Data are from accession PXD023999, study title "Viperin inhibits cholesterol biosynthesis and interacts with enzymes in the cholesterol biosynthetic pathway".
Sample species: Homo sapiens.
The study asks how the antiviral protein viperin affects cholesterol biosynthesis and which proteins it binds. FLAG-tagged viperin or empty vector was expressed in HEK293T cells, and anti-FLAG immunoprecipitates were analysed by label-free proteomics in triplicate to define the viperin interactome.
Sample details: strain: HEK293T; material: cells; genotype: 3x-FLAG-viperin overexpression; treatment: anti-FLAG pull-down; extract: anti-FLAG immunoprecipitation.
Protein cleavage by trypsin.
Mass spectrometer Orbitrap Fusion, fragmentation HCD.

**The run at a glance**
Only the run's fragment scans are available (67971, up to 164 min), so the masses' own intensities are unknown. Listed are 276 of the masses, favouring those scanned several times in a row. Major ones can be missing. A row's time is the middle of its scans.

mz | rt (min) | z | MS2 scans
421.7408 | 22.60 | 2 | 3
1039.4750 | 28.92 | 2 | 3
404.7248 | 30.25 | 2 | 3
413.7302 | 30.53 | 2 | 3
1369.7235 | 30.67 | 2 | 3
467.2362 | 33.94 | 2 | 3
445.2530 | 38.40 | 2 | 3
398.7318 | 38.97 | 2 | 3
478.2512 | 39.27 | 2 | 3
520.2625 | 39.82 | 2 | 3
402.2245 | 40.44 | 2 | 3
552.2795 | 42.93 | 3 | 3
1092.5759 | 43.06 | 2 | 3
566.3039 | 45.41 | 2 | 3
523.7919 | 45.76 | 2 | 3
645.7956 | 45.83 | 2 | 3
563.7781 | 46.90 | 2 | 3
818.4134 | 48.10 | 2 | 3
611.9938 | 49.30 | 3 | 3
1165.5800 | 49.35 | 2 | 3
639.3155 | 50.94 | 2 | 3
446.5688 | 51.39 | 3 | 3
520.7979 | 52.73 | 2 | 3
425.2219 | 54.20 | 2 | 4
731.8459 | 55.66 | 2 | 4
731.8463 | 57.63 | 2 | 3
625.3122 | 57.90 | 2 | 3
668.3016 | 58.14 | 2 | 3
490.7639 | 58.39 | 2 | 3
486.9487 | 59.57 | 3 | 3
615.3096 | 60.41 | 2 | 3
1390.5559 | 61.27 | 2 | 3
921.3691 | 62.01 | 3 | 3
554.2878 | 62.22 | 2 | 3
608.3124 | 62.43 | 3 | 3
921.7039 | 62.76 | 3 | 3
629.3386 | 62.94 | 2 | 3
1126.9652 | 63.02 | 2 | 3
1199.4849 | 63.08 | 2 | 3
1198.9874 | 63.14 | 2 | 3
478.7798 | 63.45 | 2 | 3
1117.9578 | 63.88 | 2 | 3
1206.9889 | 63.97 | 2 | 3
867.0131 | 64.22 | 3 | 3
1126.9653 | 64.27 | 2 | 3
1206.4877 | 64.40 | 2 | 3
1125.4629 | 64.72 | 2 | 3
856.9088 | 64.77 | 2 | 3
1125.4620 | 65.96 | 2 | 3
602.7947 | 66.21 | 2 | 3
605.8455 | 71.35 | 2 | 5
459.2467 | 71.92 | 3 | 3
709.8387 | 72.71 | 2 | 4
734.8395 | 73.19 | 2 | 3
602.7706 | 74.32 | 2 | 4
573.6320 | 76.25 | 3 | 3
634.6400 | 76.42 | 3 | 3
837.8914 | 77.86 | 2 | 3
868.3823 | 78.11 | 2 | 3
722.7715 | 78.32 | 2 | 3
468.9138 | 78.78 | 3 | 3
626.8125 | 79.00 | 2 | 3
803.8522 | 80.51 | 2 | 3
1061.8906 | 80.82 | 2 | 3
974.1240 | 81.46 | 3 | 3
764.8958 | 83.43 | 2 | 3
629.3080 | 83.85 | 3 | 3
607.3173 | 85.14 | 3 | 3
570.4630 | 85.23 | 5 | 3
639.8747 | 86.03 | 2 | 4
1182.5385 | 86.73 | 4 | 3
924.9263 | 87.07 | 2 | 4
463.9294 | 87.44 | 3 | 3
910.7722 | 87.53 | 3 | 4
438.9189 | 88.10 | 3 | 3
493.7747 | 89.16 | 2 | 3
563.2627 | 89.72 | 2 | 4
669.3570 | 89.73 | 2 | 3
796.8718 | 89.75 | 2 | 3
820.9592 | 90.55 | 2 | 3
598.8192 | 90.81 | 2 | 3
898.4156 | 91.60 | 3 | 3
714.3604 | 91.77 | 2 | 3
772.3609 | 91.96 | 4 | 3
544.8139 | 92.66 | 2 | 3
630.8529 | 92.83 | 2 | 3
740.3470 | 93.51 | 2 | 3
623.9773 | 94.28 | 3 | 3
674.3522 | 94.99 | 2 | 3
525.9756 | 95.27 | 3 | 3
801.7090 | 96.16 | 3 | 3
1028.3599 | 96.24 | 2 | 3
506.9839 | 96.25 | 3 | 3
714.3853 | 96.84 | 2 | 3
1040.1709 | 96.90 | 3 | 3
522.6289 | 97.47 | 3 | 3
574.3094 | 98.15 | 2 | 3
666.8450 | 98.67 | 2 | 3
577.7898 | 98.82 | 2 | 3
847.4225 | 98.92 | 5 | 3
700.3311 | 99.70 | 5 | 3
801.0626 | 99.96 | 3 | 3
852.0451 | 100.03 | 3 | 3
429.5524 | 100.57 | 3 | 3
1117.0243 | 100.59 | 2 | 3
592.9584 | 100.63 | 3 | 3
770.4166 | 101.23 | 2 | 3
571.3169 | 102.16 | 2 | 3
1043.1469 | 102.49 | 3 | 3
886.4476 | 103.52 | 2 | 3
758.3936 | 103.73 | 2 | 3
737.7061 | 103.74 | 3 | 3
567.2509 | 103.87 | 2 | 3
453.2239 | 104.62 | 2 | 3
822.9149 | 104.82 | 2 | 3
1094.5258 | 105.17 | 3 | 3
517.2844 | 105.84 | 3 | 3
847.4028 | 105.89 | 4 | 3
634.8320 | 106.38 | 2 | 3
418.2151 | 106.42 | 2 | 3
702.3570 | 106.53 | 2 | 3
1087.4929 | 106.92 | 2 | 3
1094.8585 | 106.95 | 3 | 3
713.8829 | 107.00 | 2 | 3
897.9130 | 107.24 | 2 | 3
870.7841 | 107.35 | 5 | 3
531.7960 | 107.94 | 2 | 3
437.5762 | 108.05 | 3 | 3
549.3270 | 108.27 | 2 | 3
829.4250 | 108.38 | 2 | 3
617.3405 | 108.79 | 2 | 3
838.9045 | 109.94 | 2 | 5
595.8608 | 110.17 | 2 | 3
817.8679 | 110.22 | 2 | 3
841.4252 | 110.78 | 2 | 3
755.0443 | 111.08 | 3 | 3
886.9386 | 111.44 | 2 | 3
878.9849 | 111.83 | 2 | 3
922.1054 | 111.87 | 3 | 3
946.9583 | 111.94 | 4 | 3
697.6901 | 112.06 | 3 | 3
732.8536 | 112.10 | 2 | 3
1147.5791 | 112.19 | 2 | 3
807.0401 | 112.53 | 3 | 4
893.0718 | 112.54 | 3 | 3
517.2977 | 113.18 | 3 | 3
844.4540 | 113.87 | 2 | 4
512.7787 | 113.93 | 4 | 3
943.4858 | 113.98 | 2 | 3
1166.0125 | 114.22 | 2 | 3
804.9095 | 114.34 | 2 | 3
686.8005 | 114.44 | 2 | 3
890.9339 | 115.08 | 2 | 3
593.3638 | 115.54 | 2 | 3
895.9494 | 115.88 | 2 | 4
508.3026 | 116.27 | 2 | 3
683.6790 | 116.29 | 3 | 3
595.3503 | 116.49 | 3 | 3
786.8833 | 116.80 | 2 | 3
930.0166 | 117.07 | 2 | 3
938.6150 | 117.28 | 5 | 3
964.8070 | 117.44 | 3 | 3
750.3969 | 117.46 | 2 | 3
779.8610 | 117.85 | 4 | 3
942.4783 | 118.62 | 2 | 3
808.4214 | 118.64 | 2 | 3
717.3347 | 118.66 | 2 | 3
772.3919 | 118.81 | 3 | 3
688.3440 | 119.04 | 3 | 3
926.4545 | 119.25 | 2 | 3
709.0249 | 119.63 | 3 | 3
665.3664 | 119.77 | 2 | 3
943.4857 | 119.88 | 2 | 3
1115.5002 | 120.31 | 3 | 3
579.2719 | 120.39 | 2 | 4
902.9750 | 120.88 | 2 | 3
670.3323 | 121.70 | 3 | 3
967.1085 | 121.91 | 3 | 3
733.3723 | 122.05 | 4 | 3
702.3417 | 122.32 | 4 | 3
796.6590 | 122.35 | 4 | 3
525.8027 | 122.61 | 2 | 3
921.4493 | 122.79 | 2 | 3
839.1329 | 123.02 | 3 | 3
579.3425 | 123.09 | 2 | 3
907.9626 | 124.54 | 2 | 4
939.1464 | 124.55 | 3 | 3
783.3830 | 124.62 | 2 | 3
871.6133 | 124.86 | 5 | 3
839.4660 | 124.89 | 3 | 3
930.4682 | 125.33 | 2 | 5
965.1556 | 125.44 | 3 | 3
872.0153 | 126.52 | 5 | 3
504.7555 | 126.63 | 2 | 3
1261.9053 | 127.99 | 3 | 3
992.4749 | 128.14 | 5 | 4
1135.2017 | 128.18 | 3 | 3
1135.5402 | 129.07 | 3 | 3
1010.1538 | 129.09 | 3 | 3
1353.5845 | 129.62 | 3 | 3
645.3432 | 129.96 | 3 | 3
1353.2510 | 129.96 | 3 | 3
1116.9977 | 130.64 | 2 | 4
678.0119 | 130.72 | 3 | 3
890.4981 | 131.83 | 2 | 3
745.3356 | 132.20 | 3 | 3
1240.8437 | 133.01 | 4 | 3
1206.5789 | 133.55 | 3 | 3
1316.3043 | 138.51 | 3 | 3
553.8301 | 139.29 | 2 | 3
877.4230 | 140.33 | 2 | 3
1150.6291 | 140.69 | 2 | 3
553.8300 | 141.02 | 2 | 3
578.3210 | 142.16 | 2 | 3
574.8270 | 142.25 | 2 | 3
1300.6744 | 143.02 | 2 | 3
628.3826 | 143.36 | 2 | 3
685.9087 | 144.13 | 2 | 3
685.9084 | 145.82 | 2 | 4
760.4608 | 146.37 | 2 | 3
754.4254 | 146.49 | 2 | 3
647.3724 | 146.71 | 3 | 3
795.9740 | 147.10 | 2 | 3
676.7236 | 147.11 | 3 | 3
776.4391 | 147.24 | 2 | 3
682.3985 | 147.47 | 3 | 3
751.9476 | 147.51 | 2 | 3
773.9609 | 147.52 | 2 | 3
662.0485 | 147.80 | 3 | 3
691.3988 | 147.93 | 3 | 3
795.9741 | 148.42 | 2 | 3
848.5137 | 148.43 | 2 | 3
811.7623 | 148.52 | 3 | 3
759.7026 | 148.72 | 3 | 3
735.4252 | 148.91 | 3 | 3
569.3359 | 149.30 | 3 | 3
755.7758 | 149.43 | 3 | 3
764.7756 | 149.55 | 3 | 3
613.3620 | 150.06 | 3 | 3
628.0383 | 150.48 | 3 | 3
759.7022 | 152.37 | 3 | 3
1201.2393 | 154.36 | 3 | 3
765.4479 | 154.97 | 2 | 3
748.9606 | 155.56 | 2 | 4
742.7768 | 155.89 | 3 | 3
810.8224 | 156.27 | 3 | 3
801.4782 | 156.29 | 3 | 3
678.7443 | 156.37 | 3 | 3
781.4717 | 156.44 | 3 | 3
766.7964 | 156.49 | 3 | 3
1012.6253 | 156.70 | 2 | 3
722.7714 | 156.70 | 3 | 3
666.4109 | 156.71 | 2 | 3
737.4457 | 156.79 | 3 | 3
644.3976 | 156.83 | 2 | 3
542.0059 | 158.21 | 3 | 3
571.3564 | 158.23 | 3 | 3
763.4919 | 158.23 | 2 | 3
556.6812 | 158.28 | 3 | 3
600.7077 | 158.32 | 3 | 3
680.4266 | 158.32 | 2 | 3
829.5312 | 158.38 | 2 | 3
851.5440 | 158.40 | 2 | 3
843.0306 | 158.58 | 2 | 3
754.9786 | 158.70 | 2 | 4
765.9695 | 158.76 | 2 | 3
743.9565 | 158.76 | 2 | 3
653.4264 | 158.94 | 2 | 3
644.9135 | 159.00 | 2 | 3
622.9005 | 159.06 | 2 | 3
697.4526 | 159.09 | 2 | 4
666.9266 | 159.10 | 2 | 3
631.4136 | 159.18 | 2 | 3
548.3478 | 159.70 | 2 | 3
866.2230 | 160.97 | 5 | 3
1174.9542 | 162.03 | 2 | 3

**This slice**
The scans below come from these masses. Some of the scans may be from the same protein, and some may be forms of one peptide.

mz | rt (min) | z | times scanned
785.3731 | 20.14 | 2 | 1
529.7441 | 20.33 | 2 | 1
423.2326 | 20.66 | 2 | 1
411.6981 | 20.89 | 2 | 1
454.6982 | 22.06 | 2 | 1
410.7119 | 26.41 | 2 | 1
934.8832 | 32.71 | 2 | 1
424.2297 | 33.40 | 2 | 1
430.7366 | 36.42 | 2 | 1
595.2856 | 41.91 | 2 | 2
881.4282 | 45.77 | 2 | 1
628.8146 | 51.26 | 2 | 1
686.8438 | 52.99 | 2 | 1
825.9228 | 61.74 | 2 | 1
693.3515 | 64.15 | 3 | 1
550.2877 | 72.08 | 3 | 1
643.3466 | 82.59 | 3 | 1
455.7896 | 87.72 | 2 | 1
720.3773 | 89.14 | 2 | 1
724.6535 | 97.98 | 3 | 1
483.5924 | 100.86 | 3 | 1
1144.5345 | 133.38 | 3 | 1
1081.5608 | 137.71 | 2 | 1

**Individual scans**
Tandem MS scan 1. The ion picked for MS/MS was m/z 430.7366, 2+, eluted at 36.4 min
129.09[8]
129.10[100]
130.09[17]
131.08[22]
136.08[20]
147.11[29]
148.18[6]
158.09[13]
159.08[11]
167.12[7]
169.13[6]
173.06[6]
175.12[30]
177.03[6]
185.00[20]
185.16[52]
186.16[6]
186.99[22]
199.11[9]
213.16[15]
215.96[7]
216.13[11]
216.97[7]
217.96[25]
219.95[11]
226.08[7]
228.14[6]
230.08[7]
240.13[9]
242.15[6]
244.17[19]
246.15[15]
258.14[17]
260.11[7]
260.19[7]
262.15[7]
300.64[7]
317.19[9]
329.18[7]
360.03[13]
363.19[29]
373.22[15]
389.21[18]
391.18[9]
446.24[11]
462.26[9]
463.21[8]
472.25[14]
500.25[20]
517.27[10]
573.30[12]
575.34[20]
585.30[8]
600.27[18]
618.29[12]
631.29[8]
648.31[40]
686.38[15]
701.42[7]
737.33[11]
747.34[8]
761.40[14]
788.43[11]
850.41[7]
Peaks accounted for:
147.11,y1
389.21,y3
517.27,y4
648.31,y5
761.40,y6
213.16,b2
129.10,y1-H2O
130.09,y1-NH3
258.14,y2-NH3
500.25,y4-NH3
185.16,a2
Ranked matches:
1) VLMQNQK (prob. 99%)
Protein: Proliferation marker protein Ki-67 (MKI67, P46013)

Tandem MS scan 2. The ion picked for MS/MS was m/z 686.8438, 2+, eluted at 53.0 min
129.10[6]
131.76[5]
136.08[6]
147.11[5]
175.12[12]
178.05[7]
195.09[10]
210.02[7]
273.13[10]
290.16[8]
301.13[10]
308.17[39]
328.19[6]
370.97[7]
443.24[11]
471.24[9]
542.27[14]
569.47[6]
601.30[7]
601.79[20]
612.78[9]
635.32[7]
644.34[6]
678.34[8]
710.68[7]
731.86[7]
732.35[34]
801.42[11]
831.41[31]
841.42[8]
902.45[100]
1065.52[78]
Peaks accounted for:
175.12,y1
601.30,y5
732.35,y6
831.41,y7
902.45,y8
1065.52,y9
601.79,y10(2+)
308.17,b3
471.24,b4
542.27,b5
290.16,b3-H2O
678.34,parent-NH3(2+)
195.09,internal GH
273.13,internal HY-CO
301.13,internal HY
136.08,Imm-Y
Ranked matches:
1) LGHYAVMNNPTR (prob. 99%)
Protein: Interleukin enhancer-binding factor 2 (ILF2, Q12905)

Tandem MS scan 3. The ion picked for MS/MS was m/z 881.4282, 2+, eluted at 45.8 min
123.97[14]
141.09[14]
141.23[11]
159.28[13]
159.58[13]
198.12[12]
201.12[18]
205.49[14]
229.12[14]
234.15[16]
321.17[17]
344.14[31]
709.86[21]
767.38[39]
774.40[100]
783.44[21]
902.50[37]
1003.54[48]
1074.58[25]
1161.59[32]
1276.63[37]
Peaks accounted for:
234.15,y2
321.17,y3
774.40,y7
902.50,y8
1003.54,y9
1074.58,y10
1161.59,y11
1276.63,y12
709.86,y14(2+)
767.38,y15(2+)
229.12,b2
344.14,b3
201.12,a2
Ranked matches:
1) VEDAADSATKPENLSSK (prob. 99%)
Protein: Proliferation marker protein Ki-67 (MKI67, P46013)

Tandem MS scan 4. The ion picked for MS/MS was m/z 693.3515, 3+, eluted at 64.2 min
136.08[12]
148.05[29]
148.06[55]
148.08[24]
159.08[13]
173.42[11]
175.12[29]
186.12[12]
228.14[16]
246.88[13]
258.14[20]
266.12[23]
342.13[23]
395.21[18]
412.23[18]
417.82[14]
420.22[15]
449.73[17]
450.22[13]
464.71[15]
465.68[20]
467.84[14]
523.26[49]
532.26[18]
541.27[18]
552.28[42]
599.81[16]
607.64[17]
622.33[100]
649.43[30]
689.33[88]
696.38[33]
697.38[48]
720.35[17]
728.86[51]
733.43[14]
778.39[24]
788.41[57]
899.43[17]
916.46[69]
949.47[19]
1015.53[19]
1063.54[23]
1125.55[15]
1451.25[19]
Peaks accounted for:
175.12,y1
552.28,y4
689.33,y5
788.41,y6
916.46,y7
1015.53,y8
728.86,y12(2+)
778.39,y13(2+)
159.08,b2
258.14,b3
395.21,b4
523.26,b5
622.33,b6
949.47,b9
532.26,b10(2+)
899.43,y7-NH3
449.73,y7-H2O(2+)
450.22,y7-NH3(2+)
720.35,y12-NH3(2+)
228.14,internal QV
266.12,internal HQ
Ranked matches:
1) TGVHQVPTENVQVHFTER (prob. 99%)
Protein: Calcyclin-binding protein (CACYBP, Q9HB71)

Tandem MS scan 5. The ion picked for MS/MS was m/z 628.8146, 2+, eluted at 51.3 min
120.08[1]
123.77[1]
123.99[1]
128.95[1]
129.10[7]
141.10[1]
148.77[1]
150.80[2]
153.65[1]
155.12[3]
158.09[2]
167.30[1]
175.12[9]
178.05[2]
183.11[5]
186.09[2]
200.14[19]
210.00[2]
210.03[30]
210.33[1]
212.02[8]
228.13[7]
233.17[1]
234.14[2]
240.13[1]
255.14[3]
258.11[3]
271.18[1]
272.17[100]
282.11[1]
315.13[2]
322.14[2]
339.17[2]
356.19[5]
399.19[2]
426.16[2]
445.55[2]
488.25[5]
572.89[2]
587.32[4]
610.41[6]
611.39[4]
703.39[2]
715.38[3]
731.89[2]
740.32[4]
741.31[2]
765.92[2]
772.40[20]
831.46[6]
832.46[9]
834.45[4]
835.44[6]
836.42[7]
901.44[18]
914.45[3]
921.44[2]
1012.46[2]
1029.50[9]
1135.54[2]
Peaks accounted for:
175.12,y1
272.17,y2
488.25,y4
587.32,y5
715.38,y6
772.40,y7
901.44,y8
1029.50,y9
228.13,b2
356.19,b3
158.09,y1-NH3
255.14,y2-NH3
1012.46,y9-NH3
339.17,b3-NH3
200.14,a2
186.09,internal GQ
315.13,internal QEG
Ranked matches:
1) NLQEGQVTDPR (prob. 99%)
Protein: CCR4-NOT transcription complex subunit 9 (CNOT9, Q92600)

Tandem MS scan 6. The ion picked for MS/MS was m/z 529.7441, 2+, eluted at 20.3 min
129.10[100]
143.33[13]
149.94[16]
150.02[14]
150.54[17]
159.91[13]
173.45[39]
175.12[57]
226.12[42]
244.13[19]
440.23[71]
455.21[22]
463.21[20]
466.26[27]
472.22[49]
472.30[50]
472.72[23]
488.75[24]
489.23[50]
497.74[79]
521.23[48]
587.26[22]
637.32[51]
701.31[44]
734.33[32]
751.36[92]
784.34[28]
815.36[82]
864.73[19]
Peaks accounted for:
175.12,y1
440.23,y3
587.26,y4
701.31,y5
815.36,y6
244.13,b2
472.22,b4
637.32,y5-CH4SO
751.36,y6-CH4SO
226.12,b2-H2O
497.74,parent-CH4SO(2+)
521.23,parent-NH3(2+)
Ranked matches:
1) DKNNM[Oxidation]QHR (prob. 99%)
Protein: Heterogeneous nuclear ribonucleoprotein H3 (HNRNPH3, P31942)

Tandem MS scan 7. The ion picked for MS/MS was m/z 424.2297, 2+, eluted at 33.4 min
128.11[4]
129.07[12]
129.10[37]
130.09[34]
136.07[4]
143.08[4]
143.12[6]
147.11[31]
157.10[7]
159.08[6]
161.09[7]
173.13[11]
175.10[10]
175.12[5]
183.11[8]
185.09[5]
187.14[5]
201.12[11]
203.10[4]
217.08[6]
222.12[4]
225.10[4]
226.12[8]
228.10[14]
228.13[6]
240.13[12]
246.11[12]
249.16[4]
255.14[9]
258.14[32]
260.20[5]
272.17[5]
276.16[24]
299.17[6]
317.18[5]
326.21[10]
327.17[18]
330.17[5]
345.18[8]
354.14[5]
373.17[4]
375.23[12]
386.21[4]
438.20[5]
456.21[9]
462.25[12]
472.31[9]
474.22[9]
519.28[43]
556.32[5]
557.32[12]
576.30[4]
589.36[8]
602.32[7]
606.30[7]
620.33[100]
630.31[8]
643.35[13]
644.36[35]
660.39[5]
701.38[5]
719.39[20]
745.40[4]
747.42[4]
Peaks accounted for:
147.11,y1
276.16,y2
375.23,y3
462.25,y4
519.28,y5
620.33,y6
719.39,y7
129.07,b2
228.13,b3
129.10,y1-H2O
130.09,y1-NH3
258.14,y2-H2O
602.32,y6-H2O
701.38,y7-H2O
159.08,internal TG
173.13,internal VT-CO
183.11,internal VT-H2O
201.12,internal VT
228.10,internal TGS-H2O
246.11,internal TGS
345.18,internal VTGS
373.17,internal GSVE
Ranked matches:
1) GAVTGSVEK (prob. 99%)
Protein: Perilipin-2 (PLIN2, Q99541)

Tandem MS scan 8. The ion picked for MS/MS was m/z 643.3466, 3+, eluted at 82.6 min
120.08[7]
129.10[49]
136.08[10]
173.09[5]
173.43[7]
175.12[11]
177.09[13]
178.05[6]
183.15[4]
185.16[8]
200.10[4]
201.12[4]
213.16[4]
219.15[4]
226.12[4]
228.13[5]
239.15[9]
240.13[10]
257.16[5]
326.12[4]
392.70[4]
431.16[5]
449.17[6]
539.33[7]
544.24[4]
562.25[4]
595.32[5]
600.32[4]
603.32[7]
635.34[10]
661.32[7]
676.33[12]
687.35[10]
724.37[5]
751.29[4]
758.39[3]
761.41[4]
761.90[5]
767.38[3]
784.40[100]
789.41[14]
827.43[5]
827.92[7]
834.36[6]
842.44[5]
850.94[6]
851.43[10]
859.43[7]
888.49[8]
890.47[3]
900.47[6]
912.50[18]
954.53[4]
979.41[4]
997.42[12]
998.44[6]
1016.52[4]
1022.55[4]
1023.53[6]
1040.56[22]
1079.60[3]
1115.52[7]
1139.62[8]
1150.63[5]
Peaks accounted for:
175.12,y1
600.32,y4
687.35,y5
784.40,y6
392.70,y6(2+)
912.50,y7
1040.56,y8
1139.62,y9
850.94,y14(2+)
900.47,y15(2+)
676.33,b6
789.41,b7
888.49,b8
827.92,b14(2+)
257.16,y2-NH3
767.38,y6-NH3
1022.55,y8-H2O
1023.53,y8-NH3
185.16,internal LV-CO
213.16,internal LV
228.13,internal VQ
449.17,internal EGFD
120.08,Imm-F
136.08,Imm-Y
851.43,y14(2+) 13C
Ranked matches:
1) KVEGFDLVQKPSYYVR (prob. 99%)
Protein: Perilipin-2 (PLIN2, Q99541)

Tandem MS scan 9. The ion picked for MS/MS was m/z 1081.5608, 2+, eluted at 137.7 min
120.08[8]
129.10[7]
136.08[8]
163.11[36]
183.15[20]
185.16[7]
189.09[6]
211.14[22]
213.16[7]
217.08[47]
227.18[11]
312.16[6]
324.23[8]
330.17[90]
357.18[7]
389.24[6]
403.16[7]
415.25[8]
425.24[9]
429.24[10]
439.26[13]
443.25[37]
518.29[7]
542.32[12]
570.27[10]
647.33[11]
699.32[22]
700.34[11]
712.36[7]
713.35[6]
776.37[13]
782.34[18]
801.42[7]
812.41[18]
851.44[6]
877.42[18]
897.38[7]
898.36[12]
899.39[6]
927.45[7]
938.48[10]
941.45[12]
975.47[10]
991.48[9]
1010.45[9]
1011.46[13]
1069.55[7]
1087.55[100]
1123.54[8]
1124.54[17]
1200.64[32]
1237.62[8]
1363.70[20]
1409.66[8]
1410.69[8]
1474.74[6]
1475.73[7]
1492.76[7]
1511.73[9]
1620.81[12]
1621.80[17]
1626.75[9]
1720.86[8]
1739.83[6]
Peaks accounted for:
389.24,y3
518.29,y4
647.33,y5
776.37,y6
877.42,y7
1087.55,y9
1200.64,y10
1363.70,y11
1620.81,y13
217.08,b2
330.17,b3
443.25,b4
542.32,b5
129.10,y1-H2O
1069.55,y9-H2O
1474.74,y12-NH3
312.16,b3-H2O
425.24,b4-H2O
189.09,a2
415.25,a4
183.15,internal LP-CO
185.16,internal LV-CO
211.14,internal LP
213.16,internal LV
227.18,internal LL
324.23,internal LPL
357.18,internal VEQ
570.27,internal PLTEE
699.32,internal PLTEEE
136.08,Imm-Y
1475.73,y12-NH3 13C
1621.80,y13 13C
Ranked matches:
1) SELLVEQYLPLTEEELEK (prob. 99%)
Protein: Perilipin-2 (PLIN2, Q99541)

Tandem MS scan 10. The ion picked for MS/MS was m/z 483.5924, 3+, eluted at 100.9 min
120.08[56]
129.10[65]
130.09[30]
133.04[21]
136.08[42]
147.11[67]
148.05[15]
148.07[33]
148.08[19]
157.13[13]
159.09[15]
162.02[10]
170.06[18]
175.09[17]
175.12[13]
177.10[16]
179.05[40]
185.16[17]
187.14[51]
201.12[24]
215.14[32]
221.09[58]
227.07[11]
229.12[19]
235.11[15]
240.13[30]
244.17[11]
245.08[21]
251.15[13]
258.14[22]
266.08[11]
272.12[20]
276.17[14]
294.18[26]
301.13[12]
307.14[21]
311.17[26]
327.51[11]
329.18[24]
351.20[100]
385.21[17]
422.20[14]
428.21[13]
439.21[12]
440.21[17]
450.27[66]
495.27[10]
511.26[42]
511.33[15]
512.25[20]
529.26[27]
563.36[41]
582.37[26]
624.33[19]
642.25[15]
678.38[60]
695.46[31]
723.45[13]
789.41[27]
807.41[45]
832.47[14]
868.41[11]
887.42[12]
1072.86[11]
Peaks accounted for:
147.11,y1
294.18,y2
351.20,y3
450.27,y4
563.36,y5
678.38,y6
258.14,b2
329.18,b3
529.26,b5
129.10,y1-H2O
130.09,y1-NH3
276.17,y2-H2O
789.41,y7-H2O
240.13,b2-H2O
311.17,b3-H2O
440.21,b4-H2O
511.26,b5-H2O
624.33,b6-H2O
868.41,b8-H2O
201.12,internal DL-CO
227.07,internal ED-H2O
229.12,internal DL
245.08,internal ED
272.12,internal AEA
385.21,internal AEAL
120.08,Imm-F
Ranked matches:
1) EKAEALEDLVGFK (prob. 99%)
Protein: Proliferation marker protein Ki-67 (MKI67, P46013)

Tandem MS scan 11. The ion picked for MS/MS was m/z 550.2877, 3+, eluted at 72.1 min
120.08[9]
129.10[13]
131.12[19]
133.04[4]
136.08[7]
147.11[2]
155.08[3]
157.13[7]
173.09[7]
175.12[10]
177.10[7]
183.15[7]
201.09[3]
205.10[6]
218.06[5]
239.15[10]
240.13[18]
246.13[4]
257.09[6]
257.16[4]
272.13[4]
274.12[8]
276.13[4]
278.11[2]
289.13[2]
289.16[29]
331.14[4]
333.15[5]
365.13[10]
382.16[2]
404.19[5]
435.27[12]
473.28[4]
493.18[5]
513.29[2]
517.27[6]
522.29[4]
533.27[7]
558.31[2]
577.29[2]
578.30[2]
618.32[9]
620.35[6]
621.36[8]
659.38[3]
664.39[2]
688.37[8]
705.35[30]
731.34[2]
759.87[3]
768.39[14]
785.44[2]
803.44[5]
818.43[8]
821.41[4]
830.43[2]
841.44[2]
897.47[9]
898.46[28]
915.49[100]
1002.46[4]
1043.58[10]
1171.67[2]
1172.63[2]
Peaks accounted for:
175.12,y1
289.16,y2
404.19,y3
517.27,y4
618.32,y5
705.35,y6
818.43,y7
915.49,y8
1043.58,y9
522.29,y9(2+)
688.37,y12(2+)
768.39,y13(2+)
274.12,b2
331.14,b3
272.13,y2-NH3
897.47,y8-H2O
898.46,y8-NH3
513.29,y9-H2O(2+)
759.87,y13-NH3(2+)
246.13,a2
177.10,internal GF-CO
205.10,internal GF
218.06,internal C[Carbamidomethyl]G
257.16,internal QK
276.13,internal FQ
333.15,internal GFQ
365.13,internal C[Carbamidomethyl]GF
493.18,internal C[Carbamidomethyl]GFQ
120.08,Imm-F
133.04,Imm-C(cam)
Ranked matches:
1) LC[Carbamidomethyl]GFQKPISTLDNR (prob. 99%)
Protein: DnaJ homolog subfamily A member 1 (DNAJA1, P31689)

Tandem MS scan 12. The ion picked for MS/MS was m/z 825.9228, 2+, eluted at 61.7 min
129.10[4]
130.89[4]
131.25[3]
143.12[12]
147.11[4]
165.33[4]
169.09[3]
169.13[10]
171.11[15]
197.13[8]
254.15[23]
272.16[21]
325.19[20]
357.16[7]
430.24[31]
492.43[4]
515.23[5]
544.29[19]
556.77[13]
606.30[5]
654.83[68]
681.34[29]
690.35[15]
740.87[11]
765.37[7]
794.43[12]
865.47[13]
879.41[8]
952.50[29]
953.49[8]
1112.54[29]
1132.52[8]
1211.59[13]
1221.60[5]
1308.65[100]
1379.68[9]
Peaks accounted for: nothing assigned
Ranked matches: no confident match

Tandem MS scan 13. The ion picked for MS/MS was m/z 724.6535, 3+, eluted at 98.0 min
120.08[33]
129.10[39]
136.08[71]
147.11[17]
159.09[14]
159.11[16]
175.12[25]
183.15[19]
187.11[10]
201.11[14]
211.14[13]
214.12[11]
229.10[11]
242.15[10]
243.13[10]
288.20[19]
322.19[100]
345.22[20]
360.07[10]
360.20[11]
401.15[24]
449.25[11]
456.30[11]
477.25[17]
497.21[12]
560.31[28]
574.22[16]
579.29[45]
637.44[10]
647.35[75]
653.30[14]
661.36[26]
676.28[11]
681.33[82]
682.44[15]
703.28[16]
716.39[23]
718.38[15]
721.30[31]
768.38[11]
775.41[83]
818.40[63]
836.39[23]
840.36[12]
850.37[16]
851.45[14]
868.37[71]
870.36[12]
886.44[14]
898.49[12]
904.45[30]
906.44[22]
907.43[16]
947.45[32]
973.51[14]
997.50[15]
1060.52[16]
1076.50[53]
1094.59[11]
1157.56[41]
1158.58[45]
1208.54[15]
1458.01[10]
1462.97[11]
Peaks accounted for:
175.12,y1
345.22,y3
560.31,y5
647.35,y6
718.38,y7
775.41,y8
904.45,y9
1076.50,y11
947.45,y18(2+)
574.22,b5
721.30,b6
868.37,b7
886.44,y9-H2O
703.28,b6-H2O
850.37,b7-H2O
840.36,a7
401.15,internal PMGD
120.08,Imm-F
136.08,Imm-Y
Ranked matches:
1) YDHGTFFPMGDEGASSQIGR (prob. 99%)
Protein: Protein deacetylase HDAC6 (HDAC6, Q9UBN7)

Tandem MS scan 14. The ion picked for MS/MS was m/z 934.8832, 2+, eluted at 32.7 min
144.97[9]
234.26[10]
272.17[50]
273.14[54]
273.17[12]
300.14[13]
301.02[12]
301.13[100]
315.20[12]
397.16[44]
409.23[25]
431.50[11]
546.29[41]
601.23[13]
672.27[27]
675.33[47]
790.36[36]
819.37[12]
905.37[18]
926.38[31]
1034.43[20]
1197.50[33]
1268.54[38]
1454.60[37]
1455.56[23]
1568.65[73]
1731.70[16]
Peaks accounted for:
272.17,y2
409.23,y3
546.29,y4
675.33,y5
790.36,y6
905.37,y7
1034.43,y8
1197.50,y9
1268.54,y10
1454.60,y12
1568.65,y13
1731.70,y14
301.13,b2
601.23,b5
672.27,b6
397.16,b3-H2O
273.14,a2
926.38,parent-NH3(2+)
Ranked matches:
1) HYNGEAYEDDEHHPR (prob. 99%)
Protein: DnaJ homolog subfamily A member 1 (DNAJA1, P31689)

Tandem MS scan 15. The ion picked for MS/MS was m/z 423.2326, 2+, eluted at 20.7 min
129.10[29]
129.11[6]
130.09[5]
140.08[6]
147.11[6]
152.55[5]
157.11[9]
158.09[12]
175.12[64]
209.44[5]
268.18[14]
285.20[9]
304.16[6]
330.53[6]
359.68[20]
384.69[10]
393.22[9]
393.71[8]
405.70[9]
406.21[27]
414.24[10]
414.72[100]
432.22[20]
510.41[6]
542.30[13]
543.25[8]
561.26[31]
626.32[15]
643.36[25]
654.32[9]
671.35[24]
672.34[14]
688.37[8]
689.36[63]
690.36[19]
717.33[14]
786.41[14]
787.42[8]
Peaks accounted for:
175.12,y1
304.16,y2
561.26,y5
689.36,y6
285.20,b2
542.30,b5
671.35,b6
157.11,y1-H2O
158.09,y1-NH3
543.25,y5-H2O
672.34,y6-NH3
268.18,b2-NH3
654.32,b6-NH3
129.11,a1
414.72,parent-NH3(2+)
Ranked matches:
1) RKGEAER (prob. 60%)
2) KRAADER (prob. 35%)
Different peptides fit this precursor.
Protein: AF4/FMR2 family member 1 (AFF1, P51825) (or a close relative), if the peptide is right

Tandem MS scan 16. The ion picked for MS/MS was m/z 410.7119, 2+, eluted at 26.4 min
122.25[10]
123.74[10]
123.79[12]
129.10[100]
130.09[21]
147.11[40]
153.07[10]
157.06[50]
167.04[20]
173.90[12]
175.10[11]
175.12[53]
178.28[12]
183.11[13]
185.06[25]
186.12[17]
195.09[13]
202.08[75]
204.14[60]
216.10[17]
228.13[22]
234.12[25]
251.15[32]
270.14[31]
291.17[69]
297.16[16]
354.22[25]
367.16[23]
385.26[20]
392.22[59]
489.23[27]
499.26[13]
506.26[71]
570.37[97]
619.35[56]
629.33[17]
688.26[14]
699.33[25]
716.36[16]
Peaks accounted for:
147.11,y1
204.14,y2
291.17,y3
392.22,y4
506.26,y5
619.35,y6
202.08,b2
129.10,y1-H2O
130.09,y1-NH3
186.12,y2-H2O
489.23,y5-NH3
716.36,y7-NH3
185.06,b2-NH3
297.16,b3-H2O
216.10,internal NT
Ranked matches:
1) SNLNTSGK (prob. 99%)
Protein: CCR4-NOT transcription complex subunit 2 (CNOT2, Q9NZN8)

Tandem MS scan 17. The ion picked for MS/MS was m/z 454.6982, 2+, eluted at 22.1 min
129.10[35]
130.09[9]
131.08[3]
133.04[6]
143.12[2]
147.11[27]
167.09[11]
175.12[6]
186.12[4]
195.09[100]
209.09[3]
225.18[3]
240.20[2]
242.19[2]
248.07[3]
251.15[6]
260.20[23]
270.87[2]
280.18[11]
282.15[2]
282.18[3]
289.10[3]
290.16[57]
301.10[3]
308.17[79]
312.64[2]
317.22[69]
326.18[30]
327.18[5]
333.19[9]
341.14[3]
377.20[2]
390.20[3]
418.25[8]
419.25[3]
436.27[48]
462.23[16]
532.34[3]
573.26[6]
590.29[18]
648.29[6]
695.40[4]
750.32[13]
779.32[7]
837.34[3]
Peaks accounted for:
175.12,y1
333.19,y3
462.23,y4
590.29,y5
750.32,y6
837.34,y7
573.26,y5-NH3
301.10,b3-H2O
131.08,a2
133.04,Imm-C(cam)
Ranked matches:
1) ASC[Carbamidomethyl]QESAR (prob. 90%)
Protein: NF-kappa-B essential modulator (IKBKG, Q9Y6K9)

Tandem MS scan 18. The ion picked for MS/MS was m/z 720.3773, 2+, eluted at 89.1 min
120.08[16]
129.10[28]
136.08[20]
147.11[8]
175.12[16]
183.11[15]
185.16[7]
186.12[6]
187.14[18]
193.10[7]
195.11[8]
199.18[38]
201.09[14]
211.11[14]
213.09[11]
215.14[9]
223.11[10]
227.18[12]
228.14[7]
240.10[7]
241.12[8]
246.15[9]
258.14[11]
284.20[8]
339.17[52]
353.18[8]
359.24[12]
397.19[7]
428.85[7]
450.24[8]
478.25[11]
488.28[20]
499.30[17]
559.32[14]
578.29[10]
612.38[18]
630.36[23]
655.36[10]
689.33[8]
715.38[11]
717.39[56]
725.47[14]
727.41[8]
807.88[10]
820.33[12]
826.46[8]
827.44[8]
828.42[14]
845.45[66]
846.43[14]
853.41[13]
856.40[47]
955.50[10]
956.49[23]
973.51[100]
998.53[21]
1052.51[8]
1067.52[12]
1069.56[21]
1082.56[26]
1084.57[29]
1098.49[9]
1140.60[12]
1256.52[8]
Peaks accounted for:
175.12,y1
499.30,y4
612.38,y5
727.41,y6
998.53,y9
1069.56,y10
1140.60,y11
201.09,b2
353.18,b4-H2O
Ranked matches:
1) EAVAAGDVDLPQVR (prob. 90%)
Protein: Carbohydrate deacetylase (YDJC, A8MPS7)

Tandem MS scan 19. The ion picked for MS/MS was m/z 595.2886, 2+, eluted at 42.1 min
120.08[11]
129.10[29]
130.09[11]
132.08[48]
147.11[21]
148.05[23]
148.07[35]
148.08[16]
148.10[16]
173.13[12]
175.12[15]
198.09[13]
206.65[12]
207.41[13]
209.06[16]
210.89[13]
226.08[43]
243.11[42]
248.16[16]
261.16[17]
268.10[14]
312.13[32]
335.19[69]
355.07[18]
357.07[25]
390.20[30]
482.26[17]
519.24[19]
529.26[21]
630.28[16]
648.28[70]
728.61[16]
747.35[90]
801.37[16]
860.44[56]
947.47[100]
Peaks accounted for:
147.11,y1
390.20,y3
519.24,y4
648.28,y5
747.35,y6
860.44,y7
947.47,y8
243.11,b2
129.10,y1-H2O
130.09,y1-NH3
630.28,y5-H2O
529.26,y9-H2O(2+)
226.08,b2-NH3
312.13,b3-H2O
Ranked matches:
1) NQSLVEENEK (prob. 99%)
Protein: Chromosome-associated kinesin KIF4A (KIF4A, O95239) (or a close relative)

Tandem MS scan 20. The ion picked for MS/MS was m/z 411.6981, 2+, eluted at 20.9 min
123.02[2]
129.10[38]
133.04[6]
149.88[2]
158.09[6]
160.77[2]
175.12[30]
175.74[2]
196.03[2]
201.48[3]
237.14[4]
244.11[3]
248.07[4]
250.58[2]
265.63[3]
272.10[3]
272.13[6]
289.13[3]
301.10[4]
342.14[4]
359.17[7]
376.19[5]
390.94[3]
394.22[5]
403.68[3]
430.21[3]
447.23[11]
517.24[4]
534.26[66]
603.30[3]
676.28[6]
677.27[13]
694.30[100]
Peaks accounted for:
175.12,y1
376.19,y3
447.23,y4
534.26,y5
694.30,y6
289.13,b2
158.09,y1-NH3
272.13,y2-NH3
359.17,y3-NH3
430.21,y4-NH3
676.28,y6-H2O
677.27,y6-NH3
272.10,b2-NH3
248.07,internal C[Carbamidomethyl]S
133.04,Imm-C(cam)
Ranked matches:
1) KC[Carbamidomethyl]SASNR (prob. 99%)
Protein: Small ribosomal subunit protein eS21 (RPS21, P63220)

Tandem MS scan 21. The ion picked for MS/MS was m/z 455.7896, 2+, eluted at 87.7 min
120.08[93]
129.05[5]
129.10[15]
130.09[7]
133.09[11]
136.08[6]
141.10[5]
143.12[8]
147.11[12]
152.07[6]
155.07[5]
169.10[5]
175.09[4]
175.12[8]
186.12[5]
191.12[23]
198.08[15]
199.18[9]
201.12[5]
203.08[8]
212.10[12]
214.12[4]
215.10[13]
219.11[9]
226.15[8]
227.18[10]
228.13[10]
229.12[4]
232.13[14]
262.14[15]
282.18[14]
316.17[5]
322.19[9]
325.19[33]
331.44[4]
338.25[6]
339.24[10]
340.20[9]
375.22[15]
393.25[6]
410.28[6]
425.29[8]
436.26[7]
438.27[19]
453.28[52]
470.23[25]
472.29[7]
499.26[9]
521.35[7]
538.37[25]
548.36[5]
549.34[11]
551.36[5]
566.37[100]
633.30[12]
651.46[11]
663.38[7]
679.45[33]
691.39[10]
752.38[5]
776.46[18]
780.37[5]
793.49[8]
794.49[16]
Peaks accounted for:
232.13,y2
226.15,b2
340.20,b3
453.28,b4
566.37,b5
679.45,b6
793.49,b7
214.12,y2-H2O
215.10,y2-NH3
322.19,b3-H2O
436.26,b4-NH3
548.36,b5-H2O
549.34,b5-NH3
776.46,b7-NH3
425.29,a4
538.37,a5
651.46,a6
325.19,internal PNL
438.27,internal PNLI
551.36,internal PNLIL
Ranked matches:
1) KPNLILNV (prob. 99%)
Protein: ATP-citrate synthase (ACLY, P53396)

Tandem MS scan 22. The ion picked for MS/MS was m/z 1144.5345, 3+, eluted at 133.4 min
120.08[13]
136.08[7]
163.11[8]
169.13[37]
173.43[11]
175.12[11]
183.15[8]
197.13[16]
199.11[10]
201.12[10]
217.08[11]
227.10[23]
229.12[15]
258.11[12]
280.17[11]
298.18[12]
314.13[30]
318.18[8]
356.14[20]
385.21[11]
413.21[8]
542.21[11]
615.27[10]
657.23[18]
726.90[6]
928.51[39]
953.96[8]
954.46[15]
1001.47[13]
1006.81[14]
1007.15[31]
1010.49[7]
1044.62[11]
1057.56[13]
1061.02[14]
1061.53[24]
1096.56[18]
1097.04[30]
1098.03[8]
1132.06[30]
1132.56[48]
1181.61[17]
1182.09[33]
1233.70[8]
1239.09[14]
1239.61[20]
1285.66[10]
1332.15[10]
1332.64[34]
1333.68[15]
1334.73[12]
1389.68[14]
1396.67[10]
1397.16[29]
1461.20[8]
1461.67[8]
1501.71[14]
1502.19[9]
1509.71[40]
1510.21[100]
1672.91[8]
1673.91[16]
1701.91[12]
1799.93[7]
Peaks accounted for:
175.12,y1
954.46,y16(2+)
1061.53,y18(2+)
1097.04,y19(2+)
1132.56,y20(2+)
1182.09,y21(2+)
1239.61,y22(2+)
1332.64,y24(2+)
1397.16,y25(2+)
1461.67,y26(2+)
1510.21,y27(2+)
217.08,b2
314.13,b3
413.21,b4
1501.71,y12-H2O
385.21,a4
Ranked matches:
1) TDPVPEEGEDVAATISATETLSEEEQ[Deamidated]EELRR (prob. 55%)
2) TDPVPEEGEDVAATISATETLSEEEQEELRR as its M+1 isotope (prob. 10%)
The 1 Da shift has two readings: isotope or deamidation.
Protein: Tumor protein D52 (TPD52, P55327), if the peptide is right

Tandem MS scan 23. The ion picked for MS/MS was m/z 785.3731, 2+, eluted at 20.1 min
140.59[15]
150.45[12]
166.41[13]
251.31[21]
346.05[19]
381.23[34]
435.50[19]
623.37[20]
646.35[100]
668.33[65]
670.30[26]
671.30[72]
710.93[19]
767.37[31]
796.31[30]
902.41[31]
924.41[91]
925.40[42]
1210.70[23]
Peaks accounted for:
902.41,y8
924.41,b7
Ranked matches:
1) FFDRTPC[Carbamidomethyl]WPSAGK as its M+1 isotope (prob. 60%)
Protein: EF-hand domain-containing family member B (EFHB, Q8N7U6), if the peptide is right

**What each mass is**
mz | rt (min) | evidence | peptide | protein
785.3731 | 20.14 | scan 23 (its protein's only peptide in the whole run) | FFDRTPC[Carbamidomethyl]WPSAGK as its M+1 isotope (uncertain) | EFHB, if the peptide is right (rests on one peptide)
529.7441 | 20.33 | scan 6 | DKNNM[Oxidation]QHR | HNRNPH3
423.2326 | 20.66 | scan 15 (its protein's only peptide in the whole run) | RKGEAER (uncertain) | AFF1 (or a close relative), if the peptide is right (rests on one peptide)
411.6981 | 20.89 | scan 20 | KC[Carbamidomethyl]SASNR | RPS21
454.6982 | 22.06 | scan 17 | ASC[Carbamidomethyl]QESAR | IKBKG
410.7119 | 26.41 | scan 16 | SNLNTSGK | CNOT2
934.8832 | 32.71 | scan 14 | HYNGEAYEDDEHHPR | DNAJA1
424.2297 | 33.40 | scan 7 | GAVTGSVEK | PLIN2
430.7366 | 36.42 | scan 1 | VLMQNQK | MKI67
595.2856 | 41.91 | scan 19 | NQSLVEENEK | KIF4A (or a close relative)
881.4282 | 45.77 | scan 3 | VEDAADSATKPENLSSK | MKI67
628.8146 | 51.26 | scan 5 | NLQEGQVTDPR | CNOT9
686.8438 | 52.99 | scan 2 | LGHYAVMNNPTR | ILF2
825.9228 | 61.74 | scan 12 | unknown | -
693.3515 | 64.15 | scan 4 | TGVHQVPTENVQVHFTER | CACYBP
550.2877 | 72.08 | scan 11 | LC[Carbamidomethyl]GFQKPISTLDNR | DNAJA1
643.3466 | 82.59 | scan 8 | KVEGFDLVQKPSYYVR | PLIN2
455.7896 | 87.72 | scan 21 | KPNLILNV | ACLY
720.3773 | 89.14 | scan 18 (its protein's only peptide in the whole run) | EAVAAGDVDLPQVR | YDJC (rests on one peptide)
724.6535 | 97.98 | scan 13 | YDHGTFFPMGDEGASSQIGR | HDAC6
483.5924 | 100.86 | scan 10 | EKAEALEDLVGFK | MKI67
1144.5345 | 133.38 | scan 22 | TDPVPEEGEDVAATISATETLSEEEQ[Deamidated]EELRR (uncertain) | TPD52, if the peptide is right
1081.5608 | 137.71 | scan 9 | SELLVEQYLPLTEEELEK | PLIN2

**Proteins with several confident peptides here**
- Scans 1, 3 and 10: 3 peptides of Proliferation marker protein Ki-67 (MKI67, P46013). These scans cover residues 405-421, 2429-2441 and 3181-3187 of its 3256 residues.
- Scans 7, 8 and 9: 3 peptides of Perilipin-2 (PLIN2, Q99541). These scans cover residues 143-151, 183-200 and 204-219 of its 437 residues.
- Scans 11 and 14: 2 peptides of DnaJ homolog subfamily A member 1 (DNAJA1, P31689). These scans cover residues 270-283 and 375-389 of its 397 residues.